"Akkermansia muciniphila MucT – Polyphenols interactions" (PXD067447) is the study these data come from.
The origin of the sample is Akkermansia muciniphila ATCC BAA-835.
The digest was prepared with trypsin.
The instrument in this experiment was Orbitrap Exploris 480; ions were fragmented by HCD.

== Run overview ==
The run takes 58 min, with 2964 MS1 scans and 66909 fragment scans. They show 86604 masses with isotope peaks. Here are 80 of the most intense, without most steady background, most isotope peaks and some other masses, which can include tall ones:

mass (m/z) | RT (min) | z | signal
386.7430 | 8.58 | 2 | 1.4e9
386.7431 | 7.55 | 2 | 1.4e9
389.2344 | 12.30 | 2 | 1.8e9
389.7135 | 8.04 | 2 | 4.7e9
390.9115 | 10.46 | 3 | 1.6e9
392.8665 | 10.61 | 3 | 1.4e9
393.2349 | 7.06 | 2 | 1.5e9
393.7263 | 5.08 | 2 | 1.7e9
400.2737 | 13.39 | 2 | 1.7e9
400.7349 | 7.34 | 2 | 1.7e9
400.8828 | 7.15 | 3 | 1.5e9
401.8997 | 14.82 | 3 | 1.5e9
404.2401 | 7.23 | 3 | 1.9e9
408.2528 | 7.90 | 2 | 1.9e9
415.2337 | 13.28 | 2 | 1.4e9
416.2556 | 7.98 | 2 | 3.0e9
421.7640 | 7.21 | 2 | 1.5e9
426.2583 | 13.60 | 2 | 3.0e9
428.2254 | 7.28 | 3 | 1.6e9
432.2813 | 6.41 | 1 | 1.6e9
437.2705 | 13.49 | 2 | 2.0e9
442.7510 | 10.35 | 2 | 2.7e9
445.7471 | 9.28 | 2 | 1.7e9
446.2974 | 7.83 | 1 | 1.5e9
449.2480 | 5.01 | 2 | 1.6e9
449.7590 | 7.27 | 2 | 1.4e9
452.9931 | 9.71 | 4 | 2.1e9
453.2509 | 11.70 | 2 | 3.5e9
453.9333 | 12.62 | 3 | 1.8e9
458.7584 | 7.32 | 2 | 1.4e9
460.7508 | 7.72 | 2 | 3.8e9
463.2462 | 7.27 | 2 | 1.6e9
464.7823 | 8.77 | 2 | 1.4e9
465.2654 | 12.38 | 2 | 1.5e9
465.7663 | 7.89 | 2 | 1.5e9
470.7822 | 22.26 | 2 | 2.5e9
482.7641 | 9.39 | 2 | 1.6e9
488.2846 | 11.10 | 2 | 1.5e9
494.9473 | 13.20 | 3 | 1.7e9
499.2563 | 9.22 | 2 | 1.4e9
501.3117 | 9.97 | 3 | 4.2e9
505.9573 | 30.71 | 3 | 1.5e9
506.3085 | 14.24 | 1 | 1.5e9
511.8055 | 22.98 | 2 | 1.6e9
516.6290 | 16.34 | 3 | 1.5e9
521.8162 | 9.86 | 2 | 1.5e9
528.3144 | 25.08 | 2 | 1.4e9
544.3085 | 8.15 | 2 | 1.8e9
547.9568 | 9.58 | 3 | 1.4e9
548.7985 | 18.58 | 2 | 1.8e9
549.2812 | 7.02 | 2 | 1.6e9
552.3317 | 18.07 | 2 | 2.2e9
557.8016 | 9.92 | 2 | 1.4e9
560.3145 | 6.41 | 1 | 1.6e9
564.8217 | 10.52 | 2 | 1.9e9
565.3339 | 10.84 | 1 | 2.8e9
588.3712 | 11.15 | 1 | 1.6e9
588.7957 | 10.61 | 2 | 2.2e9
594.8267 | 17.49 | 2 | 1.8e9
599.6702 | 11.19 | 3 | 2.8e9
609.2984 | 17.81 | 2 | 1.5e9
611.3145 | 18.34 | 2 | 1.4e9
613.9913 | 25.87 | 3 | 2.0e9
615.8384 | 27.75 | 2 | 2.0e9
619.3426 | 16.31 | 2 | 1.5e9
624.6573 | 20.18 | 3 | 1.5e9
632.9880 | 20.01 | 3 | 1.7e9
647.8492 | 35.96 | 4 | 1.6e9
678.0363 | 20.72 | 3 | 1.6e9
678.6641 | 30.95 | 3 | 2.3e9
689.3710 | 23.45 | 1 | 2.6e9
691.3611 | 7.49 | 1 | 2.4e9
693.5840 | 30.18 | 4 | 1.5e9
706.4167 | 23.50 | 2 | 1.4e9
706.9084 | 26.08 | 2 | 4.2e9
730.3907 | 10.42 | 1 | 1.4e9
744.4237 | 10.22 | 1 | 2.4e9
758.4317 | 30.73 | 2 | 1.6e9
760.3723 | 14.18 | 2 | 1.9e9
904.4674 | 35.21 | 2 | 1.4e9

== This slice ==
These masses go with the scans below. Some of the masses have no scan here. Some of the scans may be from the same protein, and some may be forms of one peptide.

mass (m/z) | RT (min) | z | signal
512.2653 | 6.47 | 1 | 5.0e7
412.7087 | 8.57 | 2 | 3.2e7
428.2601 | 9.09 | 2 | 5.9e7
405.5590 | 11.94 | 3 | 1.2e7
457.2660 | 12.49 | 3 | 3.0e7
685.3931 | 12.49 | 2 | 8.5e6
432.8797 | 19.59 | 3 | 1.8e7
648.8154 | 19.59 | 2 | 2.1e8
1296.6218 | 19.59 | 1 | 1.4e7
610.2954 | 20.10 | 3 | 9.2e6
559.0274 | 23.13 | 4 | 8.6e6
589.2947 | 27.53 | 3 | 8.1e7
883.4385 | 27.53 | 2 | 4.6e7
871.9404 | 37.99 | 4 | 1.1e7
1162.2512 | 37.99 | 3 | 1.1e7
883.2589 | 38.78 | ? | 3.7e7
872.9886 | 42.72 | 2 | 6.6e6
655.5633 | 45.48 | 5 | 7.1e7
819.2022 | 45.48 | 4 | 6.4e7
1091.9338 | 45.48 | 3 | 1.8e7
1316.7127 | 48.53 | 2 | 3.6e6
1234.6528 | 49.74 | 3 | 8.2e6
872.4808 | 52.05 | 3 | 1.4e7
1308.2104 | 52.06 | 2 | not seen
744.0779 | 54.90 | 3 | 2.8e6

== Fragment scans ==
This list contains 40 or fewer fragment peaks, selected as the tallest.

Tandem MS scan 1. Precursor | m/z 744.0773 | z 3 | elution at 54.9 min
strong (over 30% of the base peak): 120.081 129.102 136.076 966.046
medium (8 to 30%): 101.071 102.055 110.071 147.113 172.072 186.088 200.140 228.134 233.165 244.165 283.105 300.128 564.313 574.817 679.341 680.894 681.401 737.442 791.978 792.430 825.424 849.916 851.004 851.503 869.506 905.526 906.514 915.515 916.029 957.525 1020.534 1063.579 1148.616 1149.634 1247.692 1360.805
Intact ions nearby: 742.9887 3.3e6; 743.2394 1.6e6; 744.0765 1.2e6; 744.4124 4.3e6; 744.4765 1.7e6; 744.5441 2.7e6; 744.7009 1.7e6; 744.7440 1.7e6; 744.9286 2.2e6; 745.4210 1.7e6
What each peak is: 147.11 y1; 564.31 y5; 679.34 y6; 792.43 y7; 905.53 y8; 1020.53 y9; 1148.62 y10; 574.82 y10^2+; 1247.69 y11; 1360.81 y12; 680.89 y12^2+; 737.44 y13^2+; 851.00 y15^2+; 915.52 y16^2+; 966.05 y17^2+; 172.07 b2; 300.13 b3; 129.10 y1-H2O; 906.51 y16-H2O^2+; 957.53 y17-NH3^2+; 283.11 b3-NH3; 186.09 internal GQ; 200.14 internal NL-CO; 228.13 internal NL; 101.07 immonium Q; 102.06 immonium E; 120.08 immonium F; 681.40 y12^2+ iso1; 851.50 y15^2+ iso1
First choice: NGQTENLIIVKDLLDAFAQK, probability 99%
Source protein: Isoleucine--tRNA ligase (ileS, B2UM84)

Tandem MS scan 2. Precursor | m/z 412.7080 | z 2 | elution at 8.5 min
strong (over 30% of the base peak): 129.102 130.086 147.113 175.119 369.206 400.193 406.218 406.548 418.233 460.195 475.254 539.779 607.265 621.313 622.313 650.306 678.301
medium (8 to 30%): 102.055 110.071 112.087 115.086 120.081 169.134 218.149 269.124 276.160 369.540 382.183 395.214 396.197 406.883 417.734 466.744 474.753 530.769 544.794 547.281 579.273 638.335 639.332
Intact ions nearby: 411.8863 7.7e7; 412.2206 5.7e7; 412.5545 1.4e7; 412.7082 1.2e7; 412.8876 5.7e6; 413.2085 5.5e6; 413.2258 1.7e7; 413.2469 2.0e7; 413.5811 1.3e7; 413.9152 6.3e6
What each peak is: 147.11 y1; 218.15 y2; 460.20 b4; 607.27 b5; 678.30 b6; 129.10 y1-H2O; 130.09 y1-NH3; 547.28 y5-H2O; 579.27 a5; 650.31 a6; 102.06 immonium E; 112.09 immonium R-NH3; 120.08 immonium F
First choice: RCAEFAK, probability 85%
Source protein: Isoleucine--tRNA ligase (ileS, B2UM84)

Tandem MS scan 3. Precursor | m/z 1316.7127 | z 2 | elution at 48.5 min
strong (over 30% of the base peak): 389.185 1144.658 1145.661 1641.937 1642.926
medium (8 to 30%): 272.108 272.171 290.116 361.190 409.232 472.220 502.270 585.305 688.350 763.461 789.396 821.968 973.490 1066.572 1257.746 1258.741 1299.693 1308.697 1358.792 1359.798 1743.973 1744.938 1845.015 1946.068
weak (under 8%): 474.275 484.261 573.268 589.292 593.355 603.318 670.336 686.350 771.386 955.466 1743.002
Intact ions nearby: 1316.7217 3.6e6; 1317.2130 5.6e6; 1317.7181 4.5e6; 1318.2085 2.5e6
What each peak is: 272.17 y2; 409.23 y3; 593.36 y5; 763.46 y7; 1144.66 y11; 1257.75 y12; 1358.79 y13; 1641.94 y15; 1743.00 y16; 290.12 b3; 389.19 b4; 502.27 b5; 688.35 b6; 789.40 b7; 272.11 b3-H2O; 484.26 b5-H2O; 670.34 b6-H2O; 771.39 b7-H2O; 973.49 b9-H2O; 361.19 a4; 474.28 a5; 1145.66 y11 iso1; 1258.74 y12 iso1; 1359.80 y13 iso1
First choice: ASMVIWTTTPWTLPANVGLALHPR, probability 50%; else ASMVIWTTTPWTLPANVGIALHPR, probability 50%
I/L variants: identical fragment masses.
Source protein: Isoleucine--tRNA ligase (ileS, B2UM84)

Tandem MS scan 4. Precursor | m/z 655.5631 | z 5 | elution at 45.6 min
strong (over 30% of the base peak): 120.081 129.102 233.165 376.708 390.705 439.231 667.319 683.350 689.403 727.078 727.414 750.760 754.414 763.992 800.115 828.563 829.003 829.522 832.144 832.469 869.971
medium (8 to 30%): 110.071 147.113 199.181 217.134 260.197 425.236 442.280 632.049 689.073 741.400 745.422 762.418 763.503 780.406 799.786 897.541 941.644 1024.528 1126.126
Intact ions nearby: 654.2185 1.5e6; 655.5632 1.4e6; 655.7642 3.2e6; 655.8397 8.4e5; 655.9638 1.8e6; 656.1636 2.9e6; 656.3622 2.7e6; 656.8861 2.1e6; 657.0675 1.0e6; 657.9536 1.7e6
What each peak is: 147.11 y1; 260.20 y2; 828.56 y7; 941.64 y8; 829.00 y15^2+; 897.54 y16^2+; 689.07 y19^3+; 727.08 y20^3+; 750.76 y21^3+; 799.79 y22^3+; 832.14 y23^3+; 683.35 b6; 780.41 b7; 390.71 b7^2+; 439.23 b8^2+; 1024.53 b9; 129.10 y1-H2O; 233.17 a2; 110.07 immonium H; 120.08 immonium F; 689.40 y19^3+ iso1; 727.41 y20^3+ iso1; 800.12 y22^3+ iso1
First choice: FLLHDGPPFANGDVHMGTALNKILKDLVLK, probability 90%
Source protein: Isoleucine--tRNA ligase (ileS, B2UM84)

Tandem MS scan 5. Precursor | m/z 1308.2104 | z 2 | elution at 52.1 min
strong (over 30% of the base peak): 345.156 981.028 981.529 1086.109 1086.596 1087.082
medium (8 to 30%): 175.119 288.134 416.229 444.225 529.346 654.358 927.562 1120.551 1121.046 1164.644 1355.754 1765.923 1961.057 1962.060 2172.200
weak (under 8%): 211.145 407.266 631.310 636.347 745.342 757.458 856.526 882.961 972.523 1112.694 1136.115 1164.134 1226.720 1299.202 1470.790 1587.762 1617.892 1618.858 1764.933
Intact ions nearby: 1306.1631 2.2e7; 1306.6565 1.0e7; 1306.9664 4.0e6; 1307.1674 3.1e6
What each peak is: 175.12 y1; 529.35 y5; 757.46 y7; 856.53 y8; 927.56 y9; 1226.72 y12; 1355.75 y13; 1470.79 y14; 1764.93 y16; 882.96 y16^2+; 1961.06 y18; 981.03 y18^2+; 1164.13 y22^2+; 288.13 b2; 345.16 b3; 444.23 b4; 654.36 b6; 972.52 y18-NH3^2+; 636.35 b6-H2O; 416.23 a4; 1299.20 parent-NH3^2+; 211.15 internal PL; 407.27 internal VPLP; 981.53 y18^2+ iso1; 1164.64 y22^2+ iso1; 1765.92 y16 iso1; 1962.06 y18 iso1
First choice: TWGVPLPVFFDENGKAVLDAALVR via the M+1 peak, probability 90%
Source protein: Isoleucine--tRNA ligase (ileS, B2UM84)

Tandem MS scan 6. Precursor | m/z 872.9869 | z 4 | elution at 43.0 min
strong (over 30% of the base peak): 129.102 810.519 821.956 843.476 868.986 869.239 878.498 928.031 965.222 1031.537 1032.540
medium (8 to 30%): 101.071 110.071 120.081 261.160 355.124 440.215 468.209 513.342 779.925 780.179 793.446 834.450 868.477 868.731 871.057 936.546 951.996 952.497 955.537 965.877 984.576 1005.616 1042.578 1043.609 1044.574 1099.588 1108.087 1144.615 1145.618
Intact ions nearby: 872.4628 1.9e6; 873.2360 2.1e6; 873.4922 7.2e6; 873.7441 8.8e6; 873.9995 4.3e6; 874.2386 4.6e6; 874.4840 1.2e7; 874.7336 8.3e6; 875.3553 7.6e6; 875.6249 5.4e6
What each peak is: 871.06 y16^2+; 261.16 b2; 129.10 y1-H2O; 513.34 y9-H2O^2+; 868.48 parent-H2O^4+; 868.73 parent-NH3^4+; 110.07 immonium H; 120.08 immonium F; 868.99 parent-NH3^4+ iso1; 869.24 parent-NH3^4+ iso2
First choice: FLLHDGPPFANGDVHMGTALNKILKDLVLKSK, probability 60%
Source protein: Isoleucine--tRNA ligase (ileS, B2UM84), if the peptide is right

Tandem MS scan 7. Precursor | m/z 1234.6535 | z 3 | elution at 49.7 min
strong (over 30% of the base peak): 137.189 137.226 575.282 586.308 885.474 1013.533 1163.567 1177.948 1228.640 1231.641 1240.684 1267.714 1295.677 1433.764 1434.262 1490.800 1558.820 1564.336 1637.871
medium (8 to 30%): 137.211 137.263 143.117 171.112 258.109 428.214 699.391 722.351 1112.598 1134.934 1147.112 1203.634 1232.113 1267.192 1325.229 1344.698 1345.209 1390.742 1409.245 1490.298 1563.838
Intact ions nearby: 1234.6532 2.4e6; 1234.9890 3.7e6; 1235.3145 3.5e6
What each peak is: 586.31 y5; 699.39 y6; 885.47 y7; 1013.53 y8; 1112.60 y9; 1240.68 y10; 1147.11 y19^2+; 1203.63 y20^2+; 1267.71 y21^2+; 1325.23 y22^2+; 1390.74 y23^2+; 1434.26 y24^2+; 1490.80 y25^2+; 1564.34 y26^2+; 1637.87 y27^2+; 1134.93 y28^3+; 1177.95 y29^3+; 171.11 b2; 428.21 b4; 575.28 b5; 722.35 b6; 1231.64 b21^2+; 1295.68 b22^2+; 1345.21 b23^2+; 1409.25 b24^2+; 1558.82 b26^2+; 143.12 a2; 1228.64 parent-H2O^3+; 258.11 internal EQ
First choice: AVEQFFISMDKLRPQ[+0.9840]ALEEIDKVQWLPAWGR, probability 75%; else AVEQFFISMDKLR[+0.9840]PQALEEIDKVQWLPAWGR, probability 5%
Positional isomers that this scan does not fully resolve.
Source protein: Isoleucine--tRNA ligase (ileS, B2UM84), if the peptide is right

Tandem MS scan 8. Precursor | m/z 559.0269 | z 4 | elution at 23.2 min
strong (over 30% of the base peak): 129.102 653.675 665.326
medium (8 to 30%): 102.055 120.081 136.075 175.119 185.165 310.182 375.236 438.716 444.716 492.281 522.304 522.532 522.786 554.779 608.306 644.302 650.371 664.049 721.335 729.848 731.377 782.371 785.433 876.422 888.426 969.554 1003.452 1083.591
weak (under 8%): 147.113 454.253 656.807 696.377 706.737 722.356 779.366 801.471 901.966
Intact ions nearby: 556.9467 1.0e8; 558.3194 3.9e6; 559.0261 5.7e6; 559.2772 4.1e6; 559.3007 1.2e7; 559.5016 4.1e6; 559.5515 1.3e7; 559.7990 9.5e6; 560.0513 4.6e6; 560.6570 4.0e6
What each peak is: 175.12 y1; 375.24 y3; 522.30 y4; 310.18 y5^2+; 492.28 y8^2+; 608.31 y10^2+; 665.33 y11^2+; 729.85 y12^2+; 721.34 y12-NH3^2+; 644.30 b6-H2O; 102.06 a1; 120.08 immonium F
First choice: EFKGAELENCEARHPFLSR, probability 90%
Source protein: Isoleucine--tRNA ligase (ileS, B2UM84)

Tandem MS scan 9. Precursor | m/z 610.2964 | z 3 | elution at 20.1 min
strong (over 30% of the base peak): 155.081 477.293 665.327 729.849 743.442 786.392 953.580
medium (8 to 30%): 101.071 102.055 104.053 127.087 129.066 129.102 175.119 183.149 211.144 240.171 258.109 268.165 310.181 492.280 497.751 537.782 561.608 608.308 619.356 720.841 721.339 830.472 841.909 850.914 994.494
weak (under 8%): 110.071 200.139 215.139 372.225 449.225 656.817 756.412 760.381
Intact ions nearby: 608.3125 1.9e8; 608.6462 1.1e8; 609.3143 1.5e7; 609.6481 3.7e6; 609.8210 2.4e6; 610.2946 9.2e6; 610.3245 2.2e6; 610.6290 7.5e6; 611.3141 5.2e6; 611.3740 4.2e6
Relative to scan 8, this peptide measures about 404.21 Da lighter. Recurring here: that scan's y1, y5^2+, y8^2+, y10^2+, y11^2+ and y12^2+.
What each peak is: 175.12 y1; 619.36 y5; 310.18 y5^2+; 756.41 y6; 492.28 y8^2+; 608.31 y10^2+; 665.33 y11^2+; 729.85 y12^2+; 786.39 y13^2+; 850.91 y14^2+; 129.07 b2; 258.11 b3; 656.82 y11-NH3^2+; 720.84 y12-H2O^2+; 721.34 y12-NH3^2+; 841.91 y14-H2O^2+; 101.07 a2; 102.06 immonium E; 110.07 immonium H
First choice: GAELENCEARHPFLSR, probability 99%
Source protein: Isoleucine--tRNA ligase (ileS, B2UM84)

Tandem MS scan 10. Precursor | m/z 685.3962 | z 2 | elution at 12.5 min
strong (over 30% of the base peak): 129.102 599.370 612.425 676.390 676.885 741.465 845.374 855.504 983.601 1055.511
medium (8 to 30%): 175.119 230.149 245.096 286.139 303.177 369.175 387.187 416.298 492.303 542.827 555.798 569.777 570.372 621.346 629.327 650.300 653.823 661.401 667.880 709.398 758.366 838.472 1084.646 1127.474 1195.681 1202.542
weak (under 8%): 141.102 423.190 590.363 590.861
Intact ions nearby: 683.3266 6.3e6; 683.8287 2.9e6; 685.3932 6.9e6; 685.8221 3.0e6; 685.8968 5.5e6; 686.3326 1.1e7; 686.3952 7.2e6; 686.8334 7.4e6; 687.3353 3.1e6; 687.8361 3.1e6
What each peak is: 416.30 y3; 741.47 y6; 855.50 y7; 983.60 y8; 492.30 y8^2+; 1084.65 y9; 542.83 y9^2+; 599.37 y10^2+; 286.14 b3; 387.19 b4; 629.33 b6; 758.37 b7; 555.80 b10^2+; 129.10 y1-H2O; 838.47 y7-NH3; 590.36 y10-H2O^2+; 590.86 y10-NH3^2+; 369.18 b4-H2O; 676.39 parent-H2O^2+; 676.89 parent-NH3^2+; 230.15 internal TK
First choice: GDLTKNEPVRLK, probability 99%
Source protein: Isoleucine--tRNA ligase (ileS, B2UM84)

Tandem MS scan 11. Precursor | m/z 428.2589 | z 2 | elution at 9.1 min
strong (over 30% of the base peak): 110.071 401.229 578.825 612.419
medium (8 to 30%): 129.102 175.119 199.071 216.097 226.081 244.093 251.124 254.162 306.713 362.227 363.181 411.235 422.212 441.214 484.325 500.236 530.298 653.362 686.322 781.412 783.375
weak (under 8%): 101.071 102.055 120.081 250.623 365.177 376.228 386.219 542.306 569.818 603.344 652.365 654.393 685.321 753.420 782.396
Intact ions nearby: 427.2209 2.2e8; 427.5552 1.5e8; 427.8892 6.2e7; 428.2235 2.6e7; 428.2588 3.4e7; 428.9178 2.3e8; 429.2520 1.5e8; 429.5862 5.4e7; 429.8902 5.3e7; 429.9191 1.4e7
What each peak is: 612.42 y5; 306.71 y5^2+; 244.09 b2; 129.10 y1-H2O; 362.23 y6-H2O^2+; 226.08 b2-H2O; 216.10 a2; 102.06 immonium E
First choice: NEPVRLK, probability 40%
Source protein: Isoleucine--tRNA ligase (ileS, B2UM84), if the peptide is right

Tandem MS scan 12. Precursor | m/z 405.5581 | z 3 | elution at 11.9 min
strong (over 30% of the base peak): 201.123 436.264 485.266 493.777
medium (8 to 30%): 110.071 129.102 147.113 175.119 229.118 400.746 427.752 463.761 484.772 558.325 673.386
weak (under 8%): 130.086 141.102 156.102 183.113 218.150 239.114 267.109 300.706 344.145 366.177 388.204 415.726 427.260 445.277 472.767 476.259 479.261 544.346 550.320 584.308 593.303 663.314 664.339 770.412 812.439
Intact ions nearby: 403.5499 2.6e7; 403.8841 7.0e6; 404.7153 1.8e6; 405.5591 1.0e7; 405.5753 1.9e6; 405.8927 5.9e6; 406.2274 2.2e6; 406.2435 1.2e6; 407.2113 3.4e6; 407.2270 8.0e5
What each peak is: 175.12 y1; 300.71 y4^2+; 400.75 y6^2+; 436.26 y7^2+; 493.78 y8^2+; 550.32 y9^2+; 229.12 b2; 344.15 b3; 427.26 y7-H2O^2+; 427.75 y7-NH3^2+; 484.77 y8-H2O^2+; 485.27 y8-NH3^2+; 201.12 a2
First choice: DLDAAEIRRR, probability 99%
Source protein: Isoleucine--tRNA ligase (ileS, B2UM84)

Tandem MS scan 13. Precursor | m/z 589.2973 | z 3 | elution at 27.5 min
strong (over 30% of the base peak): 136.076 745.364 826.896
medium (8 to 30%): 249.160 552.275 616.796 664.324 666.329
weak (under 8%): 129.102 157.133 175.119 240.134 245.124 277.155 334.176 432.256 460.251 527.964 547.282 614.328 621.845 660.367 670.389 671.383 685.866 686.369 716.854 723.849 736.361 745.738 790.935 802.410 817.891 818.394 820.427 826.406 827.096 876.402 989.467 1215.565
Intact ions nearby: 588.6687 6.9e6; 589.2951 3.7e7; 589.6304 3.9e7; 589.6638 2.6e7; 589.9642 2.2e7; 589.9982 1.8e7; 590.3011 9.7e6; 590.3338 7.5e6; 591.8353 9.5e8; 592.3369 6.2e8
What each peak is: 175.12 y1; 664.32 y5; 876.40 y7; 552.28 y9^2+; 616.80 y10^2+; 666.33 y11^2+; 716.85 y12^2+; 745.36 y13^2+; 826.90 y14^2+; 277.16 b2; 334.18 b3; 245.12 y2-NH3; 1215.57 y10-NH3; 736.36 y13-H2O^2+; 817.89 y14-H2O^2+; 249.16 a2; 136.08 immonium Y; 818.39 y14-H2O^2+ iso1
First choice: IYGTVEARPDWCISR, probability 99%
Source protein: Isoleucine--tRNA ligase (ileS, B2UM84)

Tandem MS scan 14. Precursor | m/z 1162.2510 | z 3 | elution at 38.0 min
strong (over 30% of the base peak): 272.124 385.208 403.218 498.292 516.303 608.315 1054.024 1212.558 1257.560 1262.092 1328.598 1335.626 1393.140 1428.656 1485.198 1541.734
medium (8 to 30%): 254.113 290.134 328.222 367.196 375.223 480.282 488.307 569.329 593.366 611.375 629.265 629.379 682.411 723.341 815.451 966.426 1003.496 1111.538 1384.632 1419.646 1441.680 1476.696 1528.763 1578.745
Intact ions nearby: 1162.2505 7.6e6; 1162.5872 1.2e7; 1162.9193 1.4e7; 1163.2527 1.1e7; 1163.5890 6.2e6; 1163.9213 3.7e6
What each peak is: 608.32 y5; 723.34 y6; 966.43 y9; 1257.56 y12; 1328.60 y13; 1441.68 y14; 1578.75 y15; 1003.50 y20^2+; 1054.02 y21^2+; 1111.54 y22^2+; 290.13 b3; 403.22 b4; 516.30 b5; 629.38 b6; 815.45 b8; 1384.63 y27-NH3^2+; 1476.70 y29-NH3^2+; 272.12 b3-H2O; 385.21 b4-H2O; 498.29 b5-H2O; 611.38 b6-H2O; 682.41 b7-H2O; 375.22 a4; 488.31 a5; 328.22 internal TII
First choice: TSTIILADFVTTDTGTGIVHIAPGHGADDYNVGR, probability 99%
Source protein: Isoleucine--tRNA ligase (ileS, B2UM84)

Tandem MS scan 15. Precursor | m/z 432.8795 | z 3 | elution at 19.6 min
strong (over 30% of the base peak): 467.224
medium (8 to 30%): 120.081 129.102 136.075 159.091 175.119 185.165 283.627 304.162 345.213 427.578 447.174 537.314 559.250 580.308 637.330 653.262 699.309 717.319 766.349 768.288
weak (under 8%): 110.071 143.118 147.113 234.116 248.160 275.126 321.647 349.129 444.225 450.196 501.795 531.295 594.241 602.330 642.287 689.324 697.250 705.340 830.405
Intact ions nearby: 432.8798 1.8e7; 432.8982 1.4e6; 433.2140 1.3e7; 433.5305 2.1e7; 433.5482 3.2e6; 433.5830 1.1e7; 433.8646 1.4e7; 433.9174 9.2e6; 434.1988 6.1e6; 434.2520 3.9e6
What each peak is: 175.12 y1; 304.16 y2; 467.22 y3; 234.12 y3^2+; 580.31 y4; 637.33 y5; 444.23 b3; 559.25 b4; 717.32 b6; 830.41 b7; 450.20 y3-NH3; 642.29 b5-H2O; 321.65 b5-H2O^2+; 699.31 b6-H2O; 689.32 a6; 136.08 immonium Y; 159.09 immonium W
First choice: KWEDTGLYER, probability 99%
Source protein: Isoleucine--tRNA ligase (ileS, B2UM84)
Further peaks fit a co-eluting peptide: HHDGFCAWPTK/3 at m/z 433.53, with 147.11 y1; 248.16 y2; 275.13 b2; 345.21 y3; 447.17 b4; 531.30 y4; 594.24 b5; 602.33 y5; 697.25 b6; 705.34 y6; 768.29 b7

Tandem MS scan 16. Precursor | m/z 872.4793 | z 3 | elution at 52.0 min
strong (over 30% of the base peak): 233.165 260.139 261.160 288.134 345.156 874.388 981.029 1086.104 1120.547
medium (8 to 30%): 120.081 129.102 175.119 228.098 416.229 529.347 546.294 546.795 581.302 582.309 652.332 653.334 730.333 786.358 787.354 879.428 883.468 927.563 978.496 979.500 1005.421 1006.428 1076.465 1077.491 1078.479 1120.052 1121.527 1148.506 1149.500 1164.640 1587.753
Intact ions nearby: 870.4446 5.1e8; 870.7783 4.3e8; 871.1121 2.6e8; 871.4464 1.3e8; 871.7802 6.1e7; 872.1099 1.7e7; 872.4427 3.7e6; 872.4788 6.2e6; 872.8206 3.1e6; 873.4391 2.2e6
What each peak is: 175.12 y1; 529.35 y5; 927.56 y9; 981.03 y18^2+; 1086.10 y20^2+; 288.13 b2; 345.16 b3; 260.14 a2; 120.08 immonium F
First choice: TWGVPLPVFFDENGKAVLDAALVR via the M+1 peak, probability 90%
Source protein: Isoleucine--tRNA ligase (ileS, B2UM84)

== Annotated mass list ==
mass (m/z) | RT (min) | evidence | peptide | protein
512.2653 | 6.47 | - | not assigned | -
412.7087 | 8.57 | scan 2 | RCAEFAK | ileS
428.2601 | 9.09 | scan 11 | NEPVRLK (only a guess) | ileS, if the peptide is right
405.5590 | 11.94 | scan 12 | DLDAAEIRRR | ileS
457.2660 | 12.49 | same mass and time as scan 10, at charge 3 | GDLTKNEPVRLK | ileS
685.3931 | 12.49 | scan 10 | GDLTKNEPVRLK | ileS
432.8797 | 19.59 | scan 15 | KWEDTGLYER | ileS
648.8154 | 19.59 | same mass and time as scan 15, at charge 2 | KWEDTGLYER | ileS
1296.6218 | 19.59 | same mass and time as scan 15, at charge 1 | KWEDTGLYER | ileS
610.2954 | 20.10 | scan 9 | GAELENCEARHPFLSR | ileS
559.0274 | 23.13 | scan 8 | EFKGAELENCEARHPFLSR | ileS
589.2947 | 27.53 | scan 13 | IYGTVEARPDWCISR | ileS
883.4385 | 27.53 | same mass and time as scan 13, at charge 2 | IYGTVEARPDWCISR | ileS
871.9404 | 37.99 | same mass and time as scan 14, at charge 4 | TSTIILADFVTTDTGTGIVHIAPGHGADDYNVGR | ileS
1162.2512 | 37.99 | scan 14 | TSTIILADFVTTDTGTGIVHIAPGHGADDYNVGR | ileS
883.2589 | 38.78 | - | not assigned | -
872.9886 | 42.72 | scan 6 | FLLHDGPPFANGDVHMGTALNKILKDLVLKSK (uncertain) | ileS, if the peptide is right
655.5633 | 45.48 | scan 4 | FLLHDGPPFANGDVHMGTALNKILKDLVLK | ileS
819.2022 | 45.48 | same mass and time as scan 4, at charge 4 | FLLHDGPPFANGDVHMGTALNKILKDLVLK | ileS
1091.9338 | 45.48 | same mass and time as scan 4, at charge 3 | FLLHDGPPFANGDVHMGTALNKILKDLVLK | ileS
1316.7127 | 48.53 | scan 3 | ASMVIWTTTPWTLPANVGLALHPR (I or L uncertain) | ileS
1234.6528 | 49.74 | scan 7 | AVEQFFISMDKLRPQ[+0.9840]ALEEIDKVQWLPAWGR (uncertain) | ileS, if the peptide is right
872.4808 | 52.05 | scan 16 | TWGVPLPVFFDENGKAVLDAALVR via the M+1 peak | ileS
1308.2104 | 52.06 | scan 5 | TWGVPLPVFFDENGKAVLDAALVR via the M+1 peak | ileS
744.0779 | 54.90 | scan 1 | NGQTENLIIVKDLLDAFAQK | ileS

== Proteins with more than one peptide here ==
- Scans 1, 2, 3, 4, 5, 8, 9, 10, 12, 13, 14, 15 and 16: 12 peptides of Isoleucine--tRNA ligase (ileS, B2UM84). These scans cover residues 23-44, 57-86, 118-133, 227-250, 261-280, 291-343, 447-461 and 464-487 of its 909 residues. Scans 6, 7 and 11 may belong here too.